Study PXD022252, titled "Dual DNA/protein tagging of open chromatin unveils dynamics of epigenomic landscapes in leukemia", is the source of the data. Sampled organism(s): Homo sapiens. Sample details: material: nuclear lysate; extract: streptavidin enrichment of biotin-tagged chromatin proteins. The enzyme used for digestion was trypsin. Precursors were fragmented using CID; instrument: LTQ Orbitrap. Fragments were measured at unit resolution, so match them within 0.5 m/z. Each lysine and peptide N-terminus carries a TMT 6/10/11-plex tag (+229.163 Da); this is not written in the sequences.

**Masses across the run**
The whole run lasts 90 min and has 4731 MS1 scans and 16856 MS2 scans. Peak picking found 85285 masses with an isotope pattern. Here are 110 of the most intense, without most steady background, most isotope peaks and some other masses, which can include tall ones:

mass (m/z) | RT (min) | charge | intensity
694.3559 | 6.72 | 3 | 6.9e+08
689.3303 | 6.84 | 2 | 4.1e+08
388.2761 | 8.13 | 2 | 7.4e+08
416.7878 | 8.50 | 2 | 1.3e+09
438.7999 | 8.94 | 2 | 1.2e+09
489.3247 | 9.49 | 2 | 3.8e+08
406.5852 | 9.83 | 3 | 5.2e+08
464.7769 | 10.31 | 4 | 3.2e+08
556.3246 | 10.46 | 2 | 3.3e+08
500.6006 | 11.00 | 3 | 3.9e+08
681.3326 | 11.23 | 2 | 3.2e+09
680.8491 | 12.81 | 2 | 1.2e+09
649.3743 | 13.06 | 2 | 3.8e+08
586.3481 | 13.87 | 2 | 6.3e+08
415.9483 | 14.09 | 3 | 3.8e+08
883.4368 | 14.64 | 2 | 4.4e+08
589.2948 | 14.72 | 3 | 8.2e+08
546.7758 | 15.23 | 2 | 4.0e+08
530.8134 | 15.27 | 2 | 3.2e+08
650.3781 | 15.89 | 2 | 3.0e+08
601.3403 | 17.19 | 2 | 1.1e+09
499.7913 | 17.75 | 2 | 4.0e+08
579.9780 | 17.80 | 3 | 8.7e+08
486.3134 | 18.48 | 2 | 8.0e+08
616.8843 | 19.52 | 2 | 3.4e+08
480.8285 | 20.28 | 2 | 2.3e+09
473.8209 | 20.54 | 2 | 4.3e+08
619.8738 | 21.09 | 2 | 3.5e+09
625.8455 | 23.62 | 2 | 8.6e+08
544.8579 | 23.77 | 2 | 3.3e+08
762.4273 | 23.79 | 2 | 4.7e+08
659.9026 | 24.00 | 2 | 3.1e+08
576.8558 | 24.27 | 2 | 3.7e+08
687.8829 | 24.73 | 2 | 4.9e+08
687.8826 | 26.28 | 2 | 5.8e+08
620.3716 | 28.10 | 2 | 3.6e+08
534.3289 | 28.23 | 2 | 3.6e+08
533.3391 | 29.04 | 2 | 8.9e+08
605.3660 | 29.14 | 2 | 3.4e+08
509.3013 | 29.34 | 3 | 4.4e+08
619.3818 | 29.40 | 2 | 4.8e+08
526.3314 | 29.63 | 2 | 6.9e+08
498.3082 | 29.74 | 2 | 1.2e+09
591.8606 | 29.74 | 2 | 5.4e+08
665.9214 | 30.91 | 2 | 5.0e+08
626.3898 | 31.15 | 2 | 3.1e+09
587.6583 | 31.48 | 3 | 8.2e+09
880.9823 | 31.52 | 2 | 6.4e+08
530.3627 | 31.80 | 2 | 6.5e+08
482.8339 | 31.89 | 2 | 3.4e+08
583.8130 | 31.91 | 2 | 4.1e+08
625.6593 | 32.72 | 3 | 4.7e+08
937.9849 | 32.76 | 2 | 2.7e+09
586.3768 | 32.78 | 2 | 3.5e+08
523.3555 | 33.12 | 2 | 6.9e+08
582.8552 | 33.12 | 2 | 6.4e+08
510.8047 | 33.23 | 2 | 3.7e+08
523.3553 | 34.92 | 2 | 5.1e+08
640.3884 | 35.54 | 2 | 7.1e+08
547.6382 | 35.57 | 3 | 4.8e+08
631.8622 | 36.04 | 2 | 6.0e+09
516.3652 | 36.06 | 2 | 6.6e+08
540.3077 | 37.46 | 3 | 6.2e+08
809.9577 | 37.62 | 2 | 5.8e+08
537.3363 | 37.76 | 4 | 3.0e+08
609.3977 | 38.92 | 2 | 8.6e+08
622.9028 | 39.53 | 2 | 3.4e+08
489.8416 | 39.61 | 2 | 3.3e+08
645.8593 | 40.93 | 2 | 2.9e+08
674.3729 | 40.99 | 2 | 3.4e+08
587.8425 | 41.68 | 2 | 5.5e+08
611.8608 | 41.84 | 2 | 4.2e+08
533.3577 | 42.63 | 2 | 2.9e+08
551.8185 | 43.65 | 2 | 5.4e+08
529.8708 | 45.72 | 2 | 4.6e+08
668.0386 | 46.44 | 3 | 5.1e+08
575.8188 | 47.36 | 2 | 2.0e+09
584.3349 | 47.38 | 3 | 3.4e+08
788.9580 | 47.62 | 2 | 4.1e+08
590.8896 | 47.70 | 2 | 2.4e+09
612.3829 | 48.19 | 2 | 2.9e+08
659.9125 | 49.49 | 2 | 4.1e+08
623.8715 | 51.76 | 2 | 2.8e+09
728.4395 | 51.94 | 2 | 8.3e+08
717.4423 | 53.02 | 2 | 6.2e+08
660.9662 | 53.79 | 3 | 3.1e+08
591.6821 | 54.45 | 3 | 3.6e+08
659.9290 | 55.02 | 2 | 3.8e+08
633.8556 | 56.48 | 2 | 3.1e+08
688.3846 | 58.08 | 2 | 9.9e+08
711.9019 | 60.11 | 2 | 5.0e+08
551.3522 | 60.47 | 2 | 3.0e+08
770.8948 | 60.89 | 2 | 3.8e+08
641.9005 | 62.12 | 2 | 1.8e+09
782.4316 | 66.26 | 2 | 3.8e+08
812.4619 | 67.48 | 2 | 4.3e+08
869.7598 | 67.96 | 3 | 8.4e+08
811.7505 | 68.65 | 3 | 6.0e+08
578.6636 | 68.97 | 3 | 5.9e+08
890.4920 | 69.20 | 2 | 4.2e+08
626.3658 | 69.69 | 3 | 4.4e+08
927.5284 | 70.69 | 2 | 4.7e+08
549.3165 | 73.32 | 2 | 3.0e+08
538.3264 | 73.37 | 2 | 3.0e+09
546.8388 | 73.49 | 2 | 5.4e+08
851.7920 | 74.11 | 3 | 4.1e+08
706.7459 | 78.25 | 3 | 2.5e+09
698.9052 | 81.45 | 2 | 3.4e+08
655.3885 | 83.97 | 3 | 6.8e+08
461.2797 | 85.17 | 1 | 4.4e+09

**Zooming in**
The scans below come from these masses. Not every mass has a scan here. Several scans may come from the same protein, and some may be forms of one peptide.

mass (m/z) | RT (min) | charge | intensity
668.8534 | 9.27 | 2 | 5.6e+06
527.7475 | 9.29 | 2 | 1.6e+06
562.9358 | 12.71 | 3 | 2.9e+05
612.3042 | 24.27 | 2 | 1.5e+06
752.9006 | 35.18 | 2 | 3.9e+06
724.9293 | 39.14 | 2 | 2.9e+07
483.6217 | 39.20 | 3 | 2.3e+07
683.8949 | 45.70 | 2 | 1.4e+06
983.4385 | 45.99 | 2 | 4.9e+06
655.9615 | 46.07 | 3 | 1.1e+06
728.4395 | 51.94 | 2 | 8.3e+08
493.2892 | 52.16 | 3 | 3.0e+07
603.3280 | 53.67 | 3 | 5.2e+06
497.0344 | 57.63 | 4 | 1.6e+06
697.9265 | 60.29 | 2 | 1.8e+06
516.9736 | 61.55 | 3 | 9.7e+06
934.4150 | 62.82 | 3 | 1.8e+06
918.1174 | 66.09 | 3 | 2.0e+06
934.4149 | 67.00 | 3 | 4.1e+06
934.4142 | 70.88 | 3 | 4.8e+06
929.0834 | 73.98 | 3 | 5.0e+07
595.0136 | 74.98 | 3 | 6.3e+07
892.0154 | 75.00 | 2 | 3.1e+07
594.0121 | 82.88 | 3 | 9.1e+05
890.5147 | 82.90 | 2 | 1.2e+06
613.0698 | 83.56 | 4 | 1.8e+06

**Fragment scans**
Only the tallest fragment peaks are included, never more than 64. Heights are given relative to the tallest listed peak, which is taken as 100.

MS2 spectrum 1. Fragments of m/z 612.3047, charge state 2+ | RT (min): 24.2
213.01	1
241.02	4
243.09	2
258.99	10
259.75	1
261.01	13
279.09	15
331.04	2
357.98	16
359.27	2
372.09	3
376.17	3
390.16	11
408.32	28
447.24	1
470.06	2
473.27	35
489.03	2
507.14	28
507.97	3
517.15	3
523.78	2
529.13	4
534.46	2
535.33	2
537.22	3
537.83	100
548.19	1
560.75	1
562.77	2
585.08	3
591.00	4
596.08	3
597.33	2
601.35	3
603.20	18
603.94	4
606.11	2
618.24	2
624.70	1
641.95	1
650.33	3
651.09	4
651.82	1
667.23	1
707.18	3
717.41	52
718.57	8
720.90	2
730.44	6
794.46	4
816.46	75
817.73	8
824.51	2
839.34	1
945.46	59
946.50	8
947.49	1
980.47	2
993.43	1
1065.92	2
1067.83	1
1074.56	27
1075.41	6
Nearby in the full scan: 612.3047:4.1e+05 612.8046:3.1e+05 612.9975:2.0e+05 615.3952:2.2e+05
ID: TGETVVEEM, probability 0.99
Annotated peaks: 279.09 = y2, 408.32 = y3, 507.14 = y4, 707.18 = y6, 517.15 = b3, 618.24 = b4, 717.41 = b5, 816.46 = b6, 945.46 = b7, 1074.56 = b8, 261.01 = y2-H2O, 390.16 = y3-H2O, 603.20 = parent-H2O^2, 507.97 = y4 13C, 718.57 = b5 13C, 946.50 = b7 13C, 1075.41 = b8 13C

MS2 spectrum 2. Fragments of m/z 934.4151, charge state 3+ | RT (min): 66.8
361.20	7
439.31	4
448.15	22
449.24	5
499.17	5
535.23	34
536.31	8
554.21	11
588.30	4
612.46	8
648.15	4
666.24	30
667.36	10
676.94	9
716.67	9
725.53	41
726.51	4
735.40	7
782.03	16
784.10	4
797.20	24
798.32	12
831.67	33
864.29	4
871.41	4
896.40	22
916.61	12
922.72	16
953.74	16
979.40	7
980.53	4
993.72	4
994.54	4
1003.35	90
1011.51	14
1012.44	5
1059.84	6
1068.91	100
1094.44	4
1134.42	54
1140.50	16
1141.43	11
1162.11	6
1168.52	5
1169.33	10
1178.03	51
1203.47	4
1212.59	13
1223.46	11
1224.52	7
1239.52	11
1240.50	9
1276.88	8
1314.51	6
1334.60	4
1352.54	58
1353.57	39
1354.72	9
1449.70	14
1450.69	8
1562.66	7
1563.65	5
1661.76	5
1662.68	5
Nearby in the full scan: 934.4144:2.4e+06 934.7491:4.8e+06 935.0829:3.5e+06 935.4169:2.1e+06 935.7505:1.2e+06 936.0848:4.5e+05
ID: GTSLM[Oxidation]EDDEEPIVEDVMMSSEGR, probability 0.99
Annotated peaks: 361.20 = y3, 448.15 = y4, 535.23 = y5, 666.24 = y6, 797.20 = y7, 896.40 = y8, 1011.51 = y9, 1140.50 = y10, 1239.52 = y11, 676.94 = y12^2, 588.30 = b4, 735.40 = b5, 864.29 = b6, 979.40 = b7, 1094.44 = b8, 1223.46 = b9, 612.46 = b9^2, 1562.66 = b12, 782.03 = b12^2, 1661.76 = b13, 831.67 = b13^2, 953.74 = b15^2, 1003.35 = b16^2, 1068.91 = b17^2, 1134.42 = b18^2, 1314.51 = b22^2, 1168.52 = b19-H2O^2, 725.53 = y13^2 or b11^2, 1352.54 = b10 or y12, 1449.70 = y13 or b11, 449.24 = y4 13C, 536.31 = y5 13C, 667.36 = y6 13C, 798.32 = y7 13C, 980.53 = b7 13C, 1012.44 = y9 13C, 1141.43 = y10 13C, 1224.52 = b9 13C, 1240.50 = y11 13C, 1563.65 = b12 13C, 1662.68 = b13 13C

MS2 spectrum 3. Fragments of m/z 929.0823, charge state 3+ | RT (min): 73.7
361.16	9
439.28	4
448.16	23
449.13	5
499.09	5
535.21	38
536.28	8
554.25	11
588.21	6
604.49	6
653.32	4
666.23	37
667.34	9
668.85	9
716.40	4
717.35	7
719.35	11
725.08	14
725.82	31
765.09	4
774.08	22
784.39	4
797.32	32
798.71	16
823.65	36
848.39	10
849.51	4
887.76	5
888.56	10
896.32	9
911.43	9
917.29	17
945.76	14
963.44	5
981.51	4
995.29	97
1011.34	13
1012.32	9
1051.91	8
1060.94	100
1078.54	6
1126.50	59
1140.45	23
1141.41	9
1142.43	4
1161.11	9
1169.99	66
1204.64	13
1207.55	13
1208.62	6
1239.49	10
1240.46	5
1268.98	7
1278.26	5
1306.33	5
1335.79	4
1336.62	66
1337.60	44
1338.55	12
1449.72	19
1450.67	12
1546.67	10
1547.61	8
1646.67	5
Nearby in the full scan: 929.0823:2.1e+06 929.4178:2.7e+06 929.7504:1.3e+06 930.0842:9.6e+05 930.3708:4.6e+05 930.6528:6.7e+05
Relative to scan 2, the neutral mass is about 16.00 Da lighter. Shared peaks include scan 2's y4, y5, y6, y7, y8, y9, y10 and y11. Moved by the same mass: that scan's b5 to 719.35, b6 to 848.39, b7 to 963.44, b8 to 1078.54, b9 to 1207.55.
ID: GTSLMEDDEEPIVEDVMMSSEGR, probability 0.99
Annotated peaks: 361.16 = y3, 448.16 = y4, 535.21 = y5, 666.23 = y6, 797.32 = y7, 896.32 = y8, 1011.34 = y9, 1140.45 = y10, 1239.49 = y11, 1449.72 = y13, 725.82 = y13^2, 588.21 = b4, 719.35 = b5, 848.39 = b6, 963.44 = b7, 1078.54 = b8, 1207.55 = b9, 1336.62 = b10, 717.35 = b11^2, 1546.67 = b12, 774.08 = b12^2, 823.65 = b13^2, 887.76 = b14^2, 945.76 = b15^2, 995.29 = b16^2, 1060.94 = b17^2, 1126.50 = b18^2, 1169.99 = b19^2, 1306.33 = b22^2, 716.40 = y13-H2O^2, 449.13 = y4 13C, 536.28 = y5 13C, 667.34 = y6 13C, 849.51 = b6 13C, 1012.32 = y9 13C, 1141.41 = y10 13C, 1208.62 = b9 13C, 1240.46 = y11 13C, 1337.60 = b10 13C, 1450.67 = y13 13C, 1547.61 = b12 13C

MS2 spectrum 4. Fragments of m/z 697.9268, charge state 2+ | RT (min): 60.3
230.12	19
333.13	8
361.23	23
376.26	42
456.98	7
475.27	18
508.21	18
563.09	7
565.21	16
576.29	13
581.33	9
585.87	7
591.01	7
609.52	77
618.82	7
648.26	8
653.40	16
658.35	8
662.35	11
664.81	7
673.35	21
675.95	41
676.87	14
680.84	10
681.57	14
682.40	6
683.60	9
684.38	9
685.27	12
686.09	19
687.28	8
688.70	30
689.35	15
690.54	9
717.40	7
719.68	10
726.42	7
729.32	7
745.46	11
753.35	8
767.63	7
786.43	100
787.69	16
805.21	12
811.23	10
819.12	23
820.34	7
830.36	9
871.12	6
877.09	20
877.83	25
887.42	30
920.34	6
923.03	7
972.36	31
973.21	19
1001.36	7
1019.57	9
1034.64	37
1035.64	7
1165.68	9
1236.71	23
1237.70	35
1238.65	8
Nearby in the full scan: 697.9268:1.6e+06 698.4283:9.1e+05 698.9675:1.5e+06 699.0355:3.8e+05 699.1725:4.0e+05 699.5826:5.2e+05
ID: MFTPLTVK, probability 0.99
Annotated peaks: 376.26 = y1, 475.27 = y2, 576.29 = y3, 786.43 = y5, 887.42 = y6, 1034.64 = y7, 361.23 = b1, 508.21 = b2, 609.52 = b3, 920.34 = b6, 1019.57 = b7, 1001.36 = b7-H2O, 333.13 = a1, 581.33 = a3, 688.70 = parent-H2O^2, 1035.64 = y7 13C

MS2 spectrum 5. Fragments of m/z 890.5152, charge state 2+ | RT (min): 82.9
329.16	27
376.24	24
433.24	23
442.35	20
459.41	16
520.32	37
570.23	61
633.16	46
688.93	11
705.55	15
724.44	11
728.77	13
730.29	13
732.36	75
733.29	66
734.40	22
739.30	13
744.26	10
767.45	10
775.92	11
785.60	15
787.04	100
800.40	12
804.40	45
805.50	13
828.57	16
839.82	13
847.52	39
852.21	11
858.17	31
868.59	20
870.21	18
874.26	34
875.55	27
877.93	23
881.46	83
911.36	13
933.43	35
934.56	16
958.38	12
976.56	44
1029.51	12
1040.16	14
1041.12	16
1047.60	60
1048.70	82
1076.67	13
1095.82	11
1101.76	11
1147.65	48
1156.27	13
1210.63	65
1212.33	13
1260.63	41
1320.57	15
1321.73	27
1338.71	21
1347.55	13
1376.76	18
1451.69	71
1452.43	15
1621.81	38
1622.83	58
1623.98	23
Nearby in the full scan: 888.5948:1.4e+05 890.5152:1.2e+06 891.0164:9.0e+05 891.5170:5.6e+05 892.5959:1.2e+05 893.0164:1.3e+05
ID: VLQYAEDVLSGK, probability 0.99
Annotated peaks: 376.24 = y1, 433.24 = y2, 520.32 = y3, 633.16 = y4, 732.36 = y5, 847.52 = y6, 976.56 = y7, 1047.60 = y8, 1210.63 = y9, 1338.71 = y10, 1451.69 = y11, 329.16 = b1, 442.35 = b2, 570.23 = b3, 804.40 = b5, 933.43 = b6, 1048.70 = b7, 1147.65 = b8, 1260.63 = b9, 1347.55 = b10, 958.38 = y7-H2O, 1029.51 = y8-H2O, 1320.57 = y10-H2O, 881.46 = parent-H2O^2, 805.50 = b5 13C, 934.56 = b6 13C

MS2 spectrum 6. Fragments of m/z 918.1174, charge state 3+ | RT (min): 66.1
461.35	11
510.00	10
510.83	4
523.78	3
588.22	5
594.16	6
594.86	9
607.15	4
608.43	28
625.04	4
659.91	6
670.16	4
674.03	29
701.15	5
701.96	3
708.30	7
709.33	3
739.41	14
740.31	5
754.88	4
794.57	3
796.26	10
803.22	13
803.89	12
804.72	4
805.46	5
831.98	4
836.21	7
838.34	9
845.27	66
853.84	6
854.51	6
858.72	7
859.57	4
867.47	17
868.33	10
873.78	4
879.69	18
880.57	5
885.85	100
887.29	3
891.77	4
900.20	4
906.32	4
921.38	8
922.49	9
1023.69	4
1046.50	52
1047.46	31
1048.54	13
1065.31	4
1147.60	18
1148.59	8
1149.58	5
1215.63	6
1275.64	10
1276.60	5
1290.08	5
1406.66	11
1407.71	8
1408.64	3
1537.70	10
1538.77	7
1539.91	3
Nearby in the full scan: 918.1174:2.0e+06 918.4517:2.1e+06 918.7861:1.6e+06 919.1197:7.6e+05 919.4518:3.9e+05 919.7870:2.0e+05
ID: EQTLHT[Phospho]PVMMQTPQLTSTIMR, probability 0.95
Annotated peaks: 607.15 = y5, 708.30 = y6, 1046.50 = y9, 523.78 = y9^2, 1147.60 = y10, 1275.64 = y11, 1406.66 = y12, 1537.70 = y13, 867.47 = y15^2, 588.22 = b3, 838.34 = b5, 1215.63 = b8, 608.43 = b8^2, 674.03 = b9^2, 739.41 = b10^2, 803.22 = b11^2, 921.38 = b6-H3PO4, 461.35 = b6-H3PO4^2, 625.04 = b9-H3PO4^2, 754.88 = b11-H3PO4^2, 510.00 = b7-H3PO4^2 or b6^2, 845.27 = b12-H2O^2 or b12-NH3^2, 885.85 = parent-H3PO4^3, 709.33 = y6 13C, 1047.46 = y9 13C, 1276.60 = y11 13C, 1407.71 = y12 13C, 1538.77 = y13 13C

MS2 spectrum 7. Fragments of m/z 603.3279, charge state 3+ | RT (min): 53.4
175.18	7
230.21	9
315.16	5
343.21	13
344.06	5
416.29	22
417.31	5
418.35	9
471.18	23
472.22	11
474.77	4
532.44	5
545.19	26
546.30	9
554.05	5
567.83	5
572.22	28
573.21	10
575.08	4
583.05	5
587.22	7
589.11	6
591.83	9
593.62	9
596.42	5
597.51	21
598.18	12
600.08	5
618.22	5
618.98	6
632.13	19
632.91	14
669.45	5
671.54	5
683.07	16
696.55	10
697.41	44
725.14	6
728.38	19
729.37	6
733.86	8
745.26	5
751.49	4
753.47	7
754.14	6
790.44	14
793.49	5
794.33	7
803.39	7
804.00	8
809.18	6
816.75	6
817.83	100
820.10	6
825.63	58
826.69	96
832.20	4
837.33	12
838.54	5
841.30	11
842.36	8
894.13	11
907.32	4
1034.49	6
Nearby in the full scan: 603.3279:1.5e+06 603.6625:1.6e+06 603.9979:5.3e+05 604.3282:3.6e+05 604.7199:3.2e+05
ID: LQEAGILSAEELQR with a sodium ion in place of a proton (+21.982 Da) (unlocalised), probability 0.90
Annotated peaks: 175.18 = y1, 416.29 = y3, 545.19 = y4, 669.45 = y12^2, 733.86 = y13^2, 343.21 = b1, 471.18 = b2, 671.54 = b4, 728.38 = b5, 841.30 = b6, 632.13 = b10^2, 753.47 = b12^2, 817.83 = b13^2, 837.33 = y7-NH3, 315.16 = a1, 572.22 = a3, 597.51 = parent-H2O^3, 417.31 = y3 13C, 546.30 = y4 13C, 729.37 = b5 13C

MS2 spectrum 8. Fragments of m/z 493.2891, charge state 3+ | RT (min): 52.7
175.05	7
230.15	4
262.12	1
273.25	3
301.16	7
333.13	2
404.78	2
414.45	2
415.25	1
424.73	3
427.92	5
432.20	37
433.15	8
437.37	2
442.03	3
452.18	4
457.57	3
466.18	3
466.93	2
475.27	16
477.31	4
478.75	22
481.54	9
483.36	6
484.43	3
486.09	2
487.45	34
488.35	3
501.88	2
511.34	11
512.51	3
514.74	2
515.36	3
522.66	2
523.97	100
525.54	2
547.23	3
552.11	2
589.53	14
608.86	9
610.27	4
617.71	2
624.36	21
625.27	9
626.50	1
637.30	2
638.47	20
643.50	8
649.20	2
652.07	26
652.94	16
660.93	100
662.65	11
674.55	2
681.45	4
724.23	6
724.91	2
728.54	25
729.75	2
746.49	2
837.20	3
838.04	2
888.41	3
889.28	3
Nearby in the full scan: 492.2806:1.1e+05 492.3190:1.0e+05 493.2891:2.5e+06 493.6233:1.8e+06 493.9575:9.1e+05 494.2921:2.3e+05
ID: APILIATDVASR + a sodium ion in place of a proton (+21.982 Da) (site open), probability 0.90
Annotated peaks: 175.05 = y1, 262.12 = y2, 333.13 = y3, 432.20 = y4, 427.92 = y8^2, 589.53 = y11^2, 301.16 = b1, 511.34 = b3, 624.36 = b4, 523.97 = b8^2, 608.86 = b10^2, 724.23 = y7-NH3, 475.27 = y9-H2O^2, 514.74 = b8-H2O^2, 643.50 = b11-H2O^2, 273.25 = a1, 483.36 = a3, 487.45 = parent-H2O^3, 433.15 = y4 13C, 512.51 = b3 13C, 625.27 = b4 13C

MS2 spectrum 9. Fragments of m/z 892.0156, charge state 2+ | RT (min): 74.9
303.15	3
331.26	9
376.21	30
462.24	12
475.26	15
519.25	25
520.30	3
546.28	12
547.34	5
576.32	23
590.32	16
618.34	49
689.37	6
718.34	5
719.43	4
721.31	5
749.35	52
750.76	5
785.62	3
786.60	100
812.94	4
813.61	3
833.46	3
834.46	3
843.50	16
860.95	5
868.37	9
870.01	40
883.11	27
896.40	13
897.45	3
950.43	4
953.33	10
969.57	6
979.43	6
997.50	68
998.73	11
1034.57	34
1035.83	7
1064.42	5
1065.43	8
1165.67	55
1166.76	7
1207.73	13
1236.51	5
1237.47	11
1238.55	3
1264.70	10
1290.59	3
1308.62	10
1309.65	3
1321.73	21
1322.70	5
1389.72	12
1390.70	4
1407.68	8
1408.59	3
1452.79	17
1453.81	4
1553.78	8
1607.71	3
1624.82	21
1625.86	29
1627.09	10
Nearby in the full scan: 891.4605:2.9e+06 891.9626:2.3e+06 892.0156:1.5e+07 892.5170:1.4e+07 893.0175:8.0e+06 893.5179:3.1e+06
Against scan 4, the neutral mass is about 388.18 Da heavier. Shared peaks include that scan's y1, y2, y3, y5 and y7. Shifted by that mass: that scan's b1 to 749.35 (b5 here), b2 to 896.40 (b6 here), b3 to 997.50 (b7 here), b6 to 1308.62 (b10 here), b7 to 1407.68 (b11 here).
ID: TMGVMFTPLTVK, probability 0.99
Annotated peaks: 376.21 = y1, 475.26 = y2, 576.32 = y3, 689.37 = y4, 786.60 = y5, 1034.57 = y7, 1165.67 = y8, 1264.70 = y9, 1321.73 = y10, 1452.79 = y11, 331.26 = b1, 462.24 = b2, 519.25 = b3, 618.34 = b4, 749.35 = b5, 896.40 = b6, 997.50 = b7, 1207.73 = b9, 1308.62 = b10, 1407.68 = b11, 979.43 = b7-H2O, 1290.59 = b10-H2O, 1389.72 = b11-H2O, 303.15 = a1, 590.32 = a4, 721.31 = a5, 969.57 = a7, 883.11 = parent-H2O^2, 520.30 = b3 13C, 897.45 = b6 13C, 1166.76 = y8 13C, 1309.65 = b10 13C, 1322.70 = y10 13C, 1408.59 = b11 13C, 1453.81 = y11 13C

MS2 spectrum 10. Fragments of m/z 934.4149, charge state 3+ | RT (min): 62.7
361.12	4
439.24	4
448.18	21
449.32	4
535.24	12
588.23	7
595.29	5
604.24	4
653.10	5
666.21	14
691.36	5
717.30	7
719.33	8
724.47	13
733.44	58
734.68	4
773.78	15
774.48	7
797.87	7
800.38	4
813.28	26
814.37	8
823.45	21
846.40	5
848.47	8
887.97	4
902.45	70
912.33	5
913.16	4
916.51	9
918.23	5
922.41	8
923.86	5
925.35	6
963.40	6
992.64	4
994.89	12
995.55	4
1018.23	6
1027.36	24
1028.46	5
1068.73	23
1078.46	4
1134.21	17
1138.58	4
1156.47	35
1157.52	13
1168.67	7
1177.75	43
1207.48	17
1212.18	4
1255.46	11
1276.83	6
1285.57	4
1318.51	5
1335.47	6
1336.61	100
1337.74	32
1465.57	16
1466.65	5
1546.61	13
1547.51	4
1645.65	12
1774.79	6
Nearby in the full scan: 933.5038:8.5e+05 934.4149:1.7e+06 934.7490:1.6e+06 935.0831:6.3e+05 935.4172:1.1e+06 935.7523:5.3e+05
The same precursor as scan 2, but 4 min earlier. A modification may sit on another residue here, which would move the fragments between the two sites. Shared peaks include scan 2's b4, b17^2, b18^2, y3, y4, y5 and y6.
ID: GTSLMEDDEEPIVEDVM[Oxidation]MSSEGR, probability 0.98
Annotated peaks: 361.12 = y3, 448.18 = y4, 535.24 = y5, 666.21 = y6, 813.28 = y7, 912.33 = y8, 1027.36 = y9, 1156.47 = y10, 1255.46 = y11, 1465.57 = y13, 733.44 = y13^2, 797.87 = y14^2, 588.23 = b4, 719.33 = b5, 848.47 = b6, 963.40 = b7, 1078.46 = b8, 1336.61 = b10, 717.30 = b11^2, 1546.61 = b12, 773.78 = b12^2, 1645.65 = b13, 823.45 = b13^2, 1774.79 = b14, 887.97 = b14^2, 994.89 = b16^2, 1068.73 = b17^2, 1134.21 = b18^2, 1177.75 = b19^2, 1285.57 = b21^2, 724.47 = y13-H2O^2, 1318.51 = b10-H2O, 1168.67 = b19-H2O^2, 1212.18 = b20-H2O^2, 691.36 = a5, 1207.48 = b9 or y21^2, 449.32 = y4 13C, 814.37 = y7 13C, 1028.46 = y9 13C, 1157.52 = y10 13C, 1337.74 = b10 13C, 1466.65 = y13 13C, 1547.51 = b12 13C

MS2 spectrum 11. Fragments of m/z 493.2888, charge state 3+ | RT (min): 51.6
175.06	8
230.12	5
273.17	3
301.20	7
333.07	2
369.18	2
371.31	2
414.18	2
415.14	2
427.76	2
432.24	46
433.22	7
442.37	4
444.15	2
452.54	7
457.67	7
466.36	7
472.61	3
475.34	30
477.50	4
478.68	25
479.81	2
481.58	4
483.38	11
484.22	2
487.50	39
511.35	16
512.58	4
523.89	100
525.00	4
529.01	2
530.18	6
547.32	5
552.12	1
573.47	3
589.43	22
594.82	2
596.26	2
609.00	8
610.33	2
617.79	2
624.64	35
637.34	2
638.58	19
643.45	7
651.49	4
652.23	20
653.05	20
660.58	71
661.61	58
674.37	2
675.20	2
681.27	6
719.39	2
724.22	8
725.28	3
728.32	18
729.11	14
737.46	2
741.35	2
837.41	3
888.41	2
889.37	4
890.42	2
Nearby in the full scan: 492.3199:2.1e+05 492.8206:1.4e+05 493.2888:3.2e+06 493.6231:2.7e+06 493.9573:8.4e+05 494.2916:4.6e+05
Same precursor as scan 8. The peaks in common include that scan's b1, b3, b8^2, b10^2, y1, y4, y8^2 and y11^2.
ID: APILIATDVASR and a sodium ion in place of a proton (+21.982 Da), position not fixed by the fragments, probability 0.90
Annotated peaks: 175.06 = y1, 432.24 = y4, 741.35 = y7, 427.76 = y8^2, 589.43 = y11^2, 301.20 = b1, 511.35 = b3, 523.89 = b8^2, 573.47 = b9^2, 609.00 = b10^2, 837.41 = y8-NH3, 475.34 = y9-H2O^2, 643.45 = b11-H2O^2, 273.17 = a1, 483.38 = a3, 652.23 = b11^2 or y6-H2O, 487.50 = parent-H2O^3, 433.22 = y4 13C

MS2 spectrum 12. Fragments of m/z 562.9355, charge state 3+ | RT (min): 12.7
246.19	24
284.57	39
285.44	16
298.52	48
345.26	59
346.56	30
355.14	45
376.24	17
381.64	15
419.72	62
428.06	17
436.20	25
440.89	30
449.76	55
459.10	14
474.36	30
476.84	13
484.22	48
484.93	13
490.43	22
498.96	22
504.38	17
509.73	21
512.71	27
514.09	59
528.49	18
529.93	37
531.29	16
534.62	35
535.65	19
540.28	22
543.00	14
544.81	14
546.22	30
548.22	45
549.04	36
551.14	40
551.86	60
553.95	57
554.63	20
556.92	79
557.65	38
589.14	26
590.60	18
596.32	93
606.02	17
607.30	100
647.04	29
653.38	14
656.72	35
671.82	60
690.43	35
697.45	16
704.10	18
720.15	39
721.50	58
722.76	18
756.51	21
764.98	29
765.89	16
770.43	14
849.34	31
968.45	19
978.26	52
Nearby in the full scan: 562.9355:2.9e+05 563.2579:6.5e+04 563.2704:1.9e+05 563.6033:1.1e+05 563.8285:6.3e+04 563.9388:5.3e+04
ID: DNHLEEMDVEAR, probability 0.99
Annotated peaks: 246.19 = y2, 474.36 = y4, 589.14 = y5, 720.15 = y6, 849.34 = y7, 978.26 = y8, 546.22 = y9^2, 671.82 = y11^2, 345.26 = b1, 459.10 = b2, 596.32 = b3, 298.52 = b3^2, 355.14 = b4^2, 419.72 = b5^2, 484.22 = b6^2, 607.30 = b8^2, 656.72 = b9^2, 721.50 = b10^2, 556.92 = parent-H2O^3

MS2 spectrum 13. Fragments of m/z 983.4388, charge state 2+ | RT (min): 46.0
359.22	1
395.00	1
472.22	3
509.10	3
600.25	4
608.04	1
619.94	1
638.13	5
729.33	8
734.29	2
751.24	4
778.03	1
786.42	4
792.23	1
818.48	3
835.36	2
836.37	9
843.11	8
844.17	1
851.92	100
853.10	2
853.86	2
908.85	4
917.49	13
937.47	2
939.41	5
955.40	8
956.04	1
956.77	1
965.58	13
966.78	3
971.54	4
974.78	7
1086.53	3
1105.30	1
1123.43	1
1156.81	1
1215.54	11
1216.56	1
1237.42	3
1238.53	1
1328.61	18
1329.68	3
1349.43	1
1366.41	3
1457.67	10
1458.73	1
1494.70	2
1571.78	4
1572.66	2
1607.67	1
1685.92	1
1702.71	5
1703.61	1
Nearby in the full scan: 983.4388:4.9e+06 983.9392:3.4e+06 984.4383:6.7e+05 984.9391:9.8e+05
ID: ELQENQDEIENMMN, probability 0.99
Annotated peaks: 509.10 = y4, 638.13 = y5, 751.24 = y6, 1237.42 = y10, 1366.41 = y11, 472.22 = b2, 600.25 = b3, 729.33 = b4, 971.54 = b6, 1086.53 = b7, 1215.54 = b8, 1328.61 = b9, 1457.67 = b10, 1571.78 = b11, 1702.71 = b12, 1216.56 = b8 13C, 1238.53 = y10 13C, 1329.68 = b9 13C, 1458.73 = b10 13C, 1572.66 = b11 13C, 1703.61 = b12 13C

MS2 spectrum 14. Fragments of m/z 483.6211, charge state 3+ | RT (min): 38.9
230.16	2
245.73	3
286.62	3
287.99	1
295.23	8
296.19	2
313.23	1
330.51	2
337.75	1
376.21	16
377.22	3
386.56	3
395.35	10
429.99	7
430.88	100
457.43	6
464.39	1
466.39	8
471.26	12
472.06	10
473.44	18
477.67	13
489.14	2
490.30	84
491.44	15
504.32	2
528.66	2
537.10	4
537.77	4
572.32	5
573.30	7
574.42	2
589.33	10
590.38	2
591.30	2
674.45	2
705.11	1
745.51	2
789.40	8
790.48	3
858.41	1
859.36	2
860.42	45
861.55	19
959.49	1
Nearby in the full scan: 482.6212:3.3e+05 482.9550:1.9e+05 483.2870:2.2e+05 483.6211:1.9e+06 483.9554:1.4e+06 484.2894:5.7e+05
ID: FPVTDAVNK, probability 0.99
Annotated peaks: 376.21 = y1, 490.30 = y2, 245.73 = y2^2, 589.33 = y3, 295.23 = y3^2, 377.22 = b1, 573.30 = b3, 674.45 = b4, 789.40 = b5, 395.35 = b5^2, 860.42 = b6, 430.88 = b6^2, 959.49 = b7, 572.32 = y3-NH3, 471.26 = b7-H2O^2, 477.67 = parent-H2O^3, 491.44 = y2 13C, 574.42 = b3 13C, 590.38 = y3 13C, 790.48 = b5 13C, 861.55 = b6 13C

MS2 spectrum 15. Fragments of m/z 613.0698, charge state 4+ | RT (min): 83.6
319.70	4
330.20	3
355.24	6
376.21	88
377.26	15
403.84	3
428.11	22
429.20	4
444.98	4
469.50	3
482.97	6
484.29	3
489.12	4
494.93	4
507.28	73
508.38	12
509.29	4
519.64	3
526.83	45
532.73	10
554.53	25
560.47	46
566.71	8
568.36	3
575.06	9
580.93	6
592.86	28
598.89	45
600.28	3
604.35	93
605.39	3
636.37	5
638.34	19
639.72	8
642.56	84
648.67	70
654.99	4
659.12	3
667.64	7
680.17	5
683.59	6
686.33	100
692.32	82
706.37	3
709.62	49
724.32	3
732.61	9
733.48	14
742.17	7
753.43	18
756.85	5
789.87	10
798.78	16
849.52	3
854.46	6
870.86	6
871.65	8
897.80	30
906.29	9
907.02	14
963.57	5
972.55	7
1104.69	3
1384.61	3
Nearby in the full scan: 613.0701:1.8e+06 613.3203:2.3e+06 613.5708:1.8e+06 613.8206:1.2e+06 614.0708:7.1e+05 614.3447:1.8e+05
ID: VVPPSPMTDPTMLTDMMK, probability 0.99
Annotated peaks: 376.21 = y1, 507.28 = y2, 638.34 = y3, 319.70 = y3^2, 753.43 = y4, 854.46 = y5, 484.29 = y6^2, 600.28 = y8^2, 648.67 = y9^2, 706.37 = y10^2, 756.85 = y11^2, 870.86 = y13^2, 709.62 = b5, 798.78 = b13^2, 639.72 = y9-H2O^2, 604.35 = b4-H2O, 568.36 = b9-H2O^2, 897.80 = b15-H2O^2, 428.11 = b2 or y5^2, 789.87 = b13-H2O^2 or b13-NH3^2, 906.29 = b15^2 or y14-NH3^2, 377.26 = y1 13C, 508.38 = y2 13C, 605.39 = b4-H2O 13C

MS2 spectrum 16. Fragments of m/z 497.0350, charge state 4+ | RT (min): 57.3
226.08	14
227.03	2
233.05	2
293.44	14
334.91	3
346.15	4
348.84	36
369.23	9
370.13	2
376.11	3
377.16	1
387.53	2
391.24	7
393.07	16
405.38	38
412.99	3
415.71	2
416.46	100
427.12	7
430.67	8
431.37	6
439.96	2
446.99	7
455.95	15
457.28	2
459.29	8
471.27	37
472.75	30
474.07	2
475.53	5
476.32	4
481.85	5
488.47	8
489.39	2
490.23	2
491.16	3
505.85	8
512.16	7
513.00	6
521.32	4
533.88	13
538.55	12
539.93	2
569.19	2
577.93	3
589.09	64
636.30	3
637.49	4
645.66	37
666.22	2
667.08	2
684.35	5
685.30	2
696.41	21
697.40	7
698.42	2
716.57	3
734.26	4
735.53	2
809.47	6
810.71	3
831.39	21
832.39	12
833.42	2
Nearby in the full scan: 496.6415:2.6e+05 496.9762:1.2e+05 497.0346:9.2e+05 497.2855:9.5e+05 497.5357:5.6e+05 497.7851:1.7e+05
ID: no confident match

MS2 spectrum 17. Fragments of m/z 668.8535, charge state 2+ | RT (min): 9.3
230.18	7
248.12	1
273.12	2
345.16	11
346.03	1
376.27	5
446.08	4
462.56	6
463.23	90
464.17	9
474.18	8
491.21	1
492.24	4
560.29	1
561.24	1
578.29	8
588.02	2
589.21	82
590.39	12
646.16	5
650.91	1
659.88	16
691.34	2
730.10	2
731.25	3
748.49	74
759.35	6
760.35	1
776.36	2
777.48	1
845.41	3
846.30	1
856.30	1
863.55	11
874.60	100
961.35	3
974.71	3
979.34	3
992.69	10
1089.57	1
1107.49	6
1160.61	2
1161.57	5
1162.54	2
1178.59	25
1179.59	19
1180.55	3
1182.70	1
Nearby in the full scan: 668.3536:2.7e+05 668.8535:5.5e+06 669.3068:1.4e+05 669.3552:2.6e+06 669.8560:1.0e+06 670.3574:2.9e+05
ID: DEDGLDSK, probability 0.99
Annotated peaks: 376.27 = y1, 463.23 = y2, 578.29 = y3, 748.49 = y5, 863.55 = y6, 345.16 = b1, 474.18 = b2, 589.21 = b3, 646.16 = b4, 759.35 = b5, 961.35 = b7, 845.41 = y6-H2O, 659.88 = parent-H2O^2, 464.17 = y2 13C, 590.39 = b3 13C, 760.35 = b5 13C, 846.30 = y6-H2O 13C

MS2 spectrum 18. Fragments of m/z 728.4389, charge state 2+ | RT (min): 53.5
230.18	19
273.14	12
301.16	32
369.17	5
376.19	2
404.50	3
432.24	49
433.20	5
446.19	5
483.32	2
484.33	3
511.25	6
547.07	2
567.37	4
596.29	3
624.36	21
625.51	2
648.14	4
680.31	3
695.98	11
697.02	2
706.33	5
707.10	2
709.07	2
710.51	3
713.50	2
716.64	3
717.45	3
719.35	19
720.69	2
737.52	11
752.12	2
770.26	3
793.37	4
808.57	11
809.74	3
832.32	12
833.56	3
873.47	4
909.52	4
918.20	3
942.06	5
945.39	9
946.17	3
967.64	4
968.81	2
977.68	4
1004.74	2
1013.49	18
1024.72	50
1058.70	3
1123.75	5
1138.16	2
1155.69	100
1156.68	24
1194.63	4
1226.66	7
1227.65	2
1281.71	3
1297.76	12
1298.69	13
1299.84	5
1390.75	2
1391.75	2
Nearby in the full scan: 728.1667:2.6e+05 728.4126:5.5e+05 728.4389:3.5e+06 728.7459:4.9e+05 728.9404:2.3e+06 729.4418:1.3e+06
Relative to scan 11, this peptide measures about 21.98 Da lighter. Recurring here: scan 11's b1, b3 and y4. Moved by the same mass: scan 11's y7 to 719.35.
ID: APILIATDVASR, probability 0.99
Annotated peaks: 432.24 = y4, 719.35 = y7, 832.32 = y8, 945.39 = y9, 1058.70 = y10, 1155.69 = y11, 301.16 = b1, 511.25 = b3, 624.36 = b4, 737.52 = b5, 808.57 = b6, 909.52 = b7, 1024.72 = b8, 1123.75 = b9, 1194.63 = b10, 1281.71 = b11, 273.14 = a1, 483.32 = a3, 433.20 = y4 13C, 625.51 = b4 13C, 809.74 = b6 13C, 1156.68 = y11 13C

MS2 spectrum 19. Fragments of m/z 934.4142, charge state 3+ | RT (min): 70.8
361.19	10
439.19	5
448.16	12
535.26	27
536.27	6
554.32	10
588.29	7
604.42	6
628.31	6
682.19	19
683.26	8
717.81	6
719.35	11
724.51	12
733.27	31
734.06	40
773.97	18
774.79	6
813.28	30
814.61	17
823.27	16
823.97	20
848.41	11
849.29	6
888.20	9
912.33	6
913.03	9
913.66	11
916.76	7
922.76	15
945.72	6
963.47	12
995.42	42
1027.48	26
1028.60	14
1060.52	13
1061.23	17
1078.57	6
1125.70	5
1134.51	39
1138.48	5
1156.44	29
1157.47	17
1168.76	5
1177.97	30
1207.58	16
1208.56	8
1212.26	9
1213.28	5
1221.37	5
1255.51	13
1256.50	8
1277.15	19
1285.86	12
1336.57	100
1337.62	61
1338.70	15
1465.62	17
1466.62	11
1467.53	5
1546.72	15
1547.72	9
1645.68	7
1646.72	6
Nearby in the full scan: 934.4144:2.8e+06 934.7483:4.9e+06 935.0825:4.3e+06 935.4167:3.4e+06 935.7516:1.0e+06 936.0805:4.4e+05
Same precursor as scan 10, but 8 min later. A modification may sit on another residue here, which would move the fragments between the two sites. Shared peaks include that scan's y5, y7, y8, y9, y10, y11, y13 and y13^2.
ID: GTSLMEDDEEPIVEDVMM[Oxidation]SSEGR, probability 0.98
Annotated peaks: 361.19 = y3, 448.16 = y4, 535.26 = y5, 682.19 = y6, 813.28 = y7, 912.33 = y8, 1027.48 = y9, 1156.44 = y10, 1255.51 = y11, 628.31 = y11^2, 1465.62 = y13, 733.27 = y13^2, 588.29 = b4, 719.35 = b5, 848.41 = b6, 963.47 = b7, 1078.57 = b8, 1207.58 = b9, 604.42 = b9^2, 1336.57 = b10, 717.81 = b11^2, 1546.72 = b12, 773.97 = b12^2, 1645.68 = b13, 823.27 = b13^2, 888.20 = b14^2, 945.72 = b15^2, 995.42 = b16^2, 1177.97 = b19^2, 1221.37 = b20^2, 1285.86 = b21^2, 1138.48 = y10-H2O, 724.51 = y13-H2O^2, 814.61 = b13-H2O^2, 1212.26 = b20-H2O^2, 1060.52 = b8-H2O or b17^2, 536.27 = y5 13C, 683.26 = y6 13C, 849.29 = b6 13C, 1028.60 = y9 13C, 1157.47 = y10 13C, 1208.56 = b9 13C, 1256.50 = y11 13C, 1337.62 = b10 13C, 1466.62 = y13 13C, 1547.72 = b12 13C, 1646.72 = b13 13C

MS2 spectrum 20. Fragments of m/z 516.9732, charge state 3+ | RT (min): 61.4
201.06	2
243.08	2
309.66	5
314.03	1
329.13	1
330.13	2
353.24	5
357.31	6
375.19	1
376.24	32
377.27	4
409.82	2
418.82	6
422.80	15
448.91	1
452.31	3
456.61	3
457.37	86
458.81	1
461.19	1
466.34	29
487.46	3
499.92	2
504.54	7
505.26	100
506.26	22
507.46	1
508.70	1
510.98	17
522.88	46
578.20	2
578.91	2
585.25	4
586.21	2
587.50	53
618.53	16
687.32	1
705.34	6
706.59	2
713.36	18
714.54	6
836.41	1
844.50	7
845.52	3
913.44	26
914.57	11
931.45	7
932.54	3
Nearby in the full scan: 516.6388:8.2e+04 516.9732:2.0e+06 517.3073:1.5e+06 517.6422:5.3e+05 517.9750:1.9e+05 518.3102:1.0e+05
ID: ELLQMSLEK, probability 0.99
Annotated peaks: 376.24 = y1, 505.26 = y2, 618.53 = y3, 309.66 = y3^2, 705.34 = y4, 353.24 = y4^2, 836.41 = y5, 418.82 = y5^2, 585.25 = b3, 713.36 = b4, 357.31 = b4^2, 844.50 = b5, 422.80 = b5^2, 931.45 = b6, 466.34 = b6^2, 522.88 = b7^2, 587.50 = b8^2, 913.44 = b6-H2O, 457.37 = b6-H2O^2, 510.98 = parent-H2O^3, 377.27 = y1 13C, 506.26 = y2 13C, 586.21 = b3 13C, 714.54 = b4 13C, 845.52 = b5 13C, 914.57 = b6-H2O 13C, 932.54 = b6 13C

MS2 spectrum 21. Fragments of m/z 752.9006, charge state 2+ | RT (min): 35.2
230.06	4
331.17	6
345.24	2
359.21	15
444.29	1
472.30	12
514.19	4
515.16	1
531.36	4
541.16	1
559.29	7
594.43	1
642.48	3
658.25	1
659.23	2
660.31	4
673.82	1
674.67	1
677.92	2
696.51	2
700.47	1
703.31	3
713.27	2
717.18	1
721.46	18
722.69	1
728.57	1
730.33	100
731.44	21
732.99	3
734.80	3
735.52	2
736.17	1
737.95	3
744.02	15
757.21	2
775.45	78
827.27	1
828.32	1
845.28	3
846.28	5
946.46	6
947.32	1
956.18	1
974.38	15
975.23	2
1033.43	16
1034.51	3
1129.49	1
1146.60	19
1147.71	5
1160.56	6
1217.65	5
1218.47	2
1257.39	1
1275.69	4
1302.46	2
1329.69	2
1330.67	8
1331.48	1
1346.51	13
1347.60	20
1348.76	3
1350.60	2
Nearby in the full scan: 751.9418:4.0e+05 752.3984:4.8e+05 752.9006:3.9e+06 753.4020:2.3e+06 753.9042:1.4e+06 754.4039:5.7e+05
ID: ELSTDAQWGIR, probability 0.99
Annotated peaks: 659.23 = y5, 730.33 = y6, 845.28 = y7, 1033.43 = y9, 1146.60 = y10, 359.21 = b1, 472.30 = b2, 559.29 = b3, 660.31 = b4, 775.45 = b5, 846.28 = b6, 974.38 = b7, 1160.56 = b8, 1217.65 = b9, 1330.67 = b10, 514.19 = y4-NH3, 331.17 = a1, 744.02 = parent-H2O^2, 515.16 = y4-NH3 13C, 731.44 = y6 13C, 975.23 = b7 13C, 1034.51 = y9 13C, 1147.71 = y10 13C, 1218.47 = b9 13C, 1331.48 = b10 13C

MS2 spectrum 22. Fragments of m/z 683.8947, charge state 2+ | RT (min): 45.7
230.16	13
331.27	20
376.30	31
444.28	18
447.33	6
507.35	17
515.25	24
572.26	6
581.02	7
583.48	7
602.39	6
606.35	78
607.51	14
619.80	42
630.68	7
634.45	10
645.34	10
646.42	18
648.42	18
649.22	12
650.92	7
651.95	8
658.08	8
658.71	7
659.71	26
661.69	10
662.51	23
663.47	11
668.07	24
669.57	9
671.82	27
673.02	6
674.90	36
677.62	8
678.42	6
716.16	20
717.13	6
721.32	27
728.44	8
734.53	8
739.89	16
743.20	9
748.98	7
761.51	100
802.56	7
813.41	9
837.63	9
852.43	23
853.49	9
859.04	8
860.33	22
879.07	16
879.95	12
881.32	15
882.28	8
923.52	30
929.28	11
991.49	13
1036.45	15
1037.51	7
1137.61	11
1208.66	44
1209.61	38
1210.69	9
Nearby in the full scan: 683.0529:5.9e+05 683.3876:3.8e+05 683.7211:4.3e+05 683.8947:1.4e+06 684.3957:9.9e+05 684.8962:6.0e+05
ID: TLAMDVMK, probability 0.99
Annotated peaks: 376.30 = y1, 507.35 = y2, 606.35 = y3, 721.32 = y4, 852.43 = y5, 923.52 = y6, 1036.45 = y7, 331.27 = b1, 444.28 = b2, 515.25 = b3, 646.42 = b4, 761.51 = b5, 991.49 = b7, 674.90 = parent-H2O^2, 607.51 = y3 13C, 853.49 = y5 13C, 1037.51 = y7 13C

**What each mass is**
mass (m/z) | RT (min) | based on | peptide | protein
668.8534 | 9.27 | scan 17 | DEDGLDSK | PHF3
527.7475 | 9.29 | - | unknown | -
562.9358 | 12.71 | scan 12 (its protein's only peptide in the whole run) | DNHLEEMDVEAR | FAM135A (rests on one peptide)
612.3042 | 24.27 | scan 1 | TGETVVEEM | PHF3
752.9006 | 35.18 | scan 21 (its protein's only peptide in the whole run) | ELSTDAQWGIR | KNTC1 (rests on one peptide)
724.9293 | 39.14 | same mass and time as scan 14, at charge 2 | FPVTDAVNK | PLEC
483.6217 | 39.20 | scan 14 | FPVTDAVNK | PLEC
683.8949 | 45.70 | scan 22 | TLAMDVMK | CLCN5
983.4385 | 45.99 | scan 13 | ELQENQDEIENMMN | STAG2 (or a close relative)
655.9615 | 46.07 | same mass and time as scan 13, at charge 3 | ELQENQDEIENMMN | STAG2 (or a close relative)
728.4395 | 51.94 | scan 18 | APILIATDVASR | DDX5 (or a close relative)
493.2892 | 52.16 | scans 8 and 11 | APILIATDVASR with a sodium ion in place of a proton (+21.982 Da); the site is not settled | DDX5 (or a close relative)
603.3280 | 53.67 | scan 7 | LQEAGILSAEELQR + a sodium ion in place of a proton (+21.982 Da) (site open) | PLEC
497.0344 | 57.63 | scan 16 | unknown | -
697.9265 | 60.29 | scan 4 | MFTPLTVK | EIF3F
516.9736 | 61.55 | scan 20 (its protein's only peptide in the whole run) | ELLQMSLEK | CWC25 (rests on one peptide)
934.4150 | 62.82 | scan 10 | GTSLMEDDEEPIVEDVM[Oxidation]MSSEGR | STAG2
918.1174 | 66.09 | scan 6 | EQTLHT[Phospho]PVMMQTPQLTSTIMR | STAG2
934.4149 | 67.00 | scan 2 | GTSLM[Oxidation]EDDEEPIVEDVMMSSEGR | STAG2
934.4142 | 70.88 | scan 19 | GTSLMEDDEEPIVEDVMM[Oxidation]SSEGR | STAG2
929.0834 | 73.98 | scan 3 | GTSLMEDDEEPIVEDVMMSSEGR | STAG2
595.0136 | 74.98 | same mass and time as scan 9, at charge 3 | TMGVMFTPLTVK | EIF3F
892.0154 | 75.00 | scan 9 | TMGVMFTPLTVK | EIF3F
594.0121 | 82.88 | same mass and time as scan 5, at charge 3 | VLQYAEDVLSGK | EIF3F
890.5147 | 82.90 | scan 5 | VLQYAEDVLSGK | EIF3F
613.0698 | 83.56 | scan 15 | VVPPSPMTDPTMLTDMMK | EMC3

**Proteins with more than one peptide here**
- Scans 1 and 17: 2 peptides of PHD finger protein 3 (PHF3, Q92576). These scans cover residues 230-237 and 304-312 of its 2039 residues.
- Scans 2, 3, 6, 10, 13 and 19: 3 peptides of Cohesin subunit SA-2 (STAG2, Q8N3U4). These scans cover residues 273-286, 1107-1127 and 1159-1181 of its 1231 residues. 1 of the peptides could also come from a close relative.
- Scans 4, 5 and 9: 3 peptides of Eukaryotic translation initiation factor 3 subunit F (EIF3F, O00303). These scans cover residues 227-238 and 286-297 of its 357 residues.
- Scans 7 and 14: 2 peptides of Plectin (PLEC, Q15149). These scans cover residues 2795-2808 and 4467-4475 of its 4684 residues.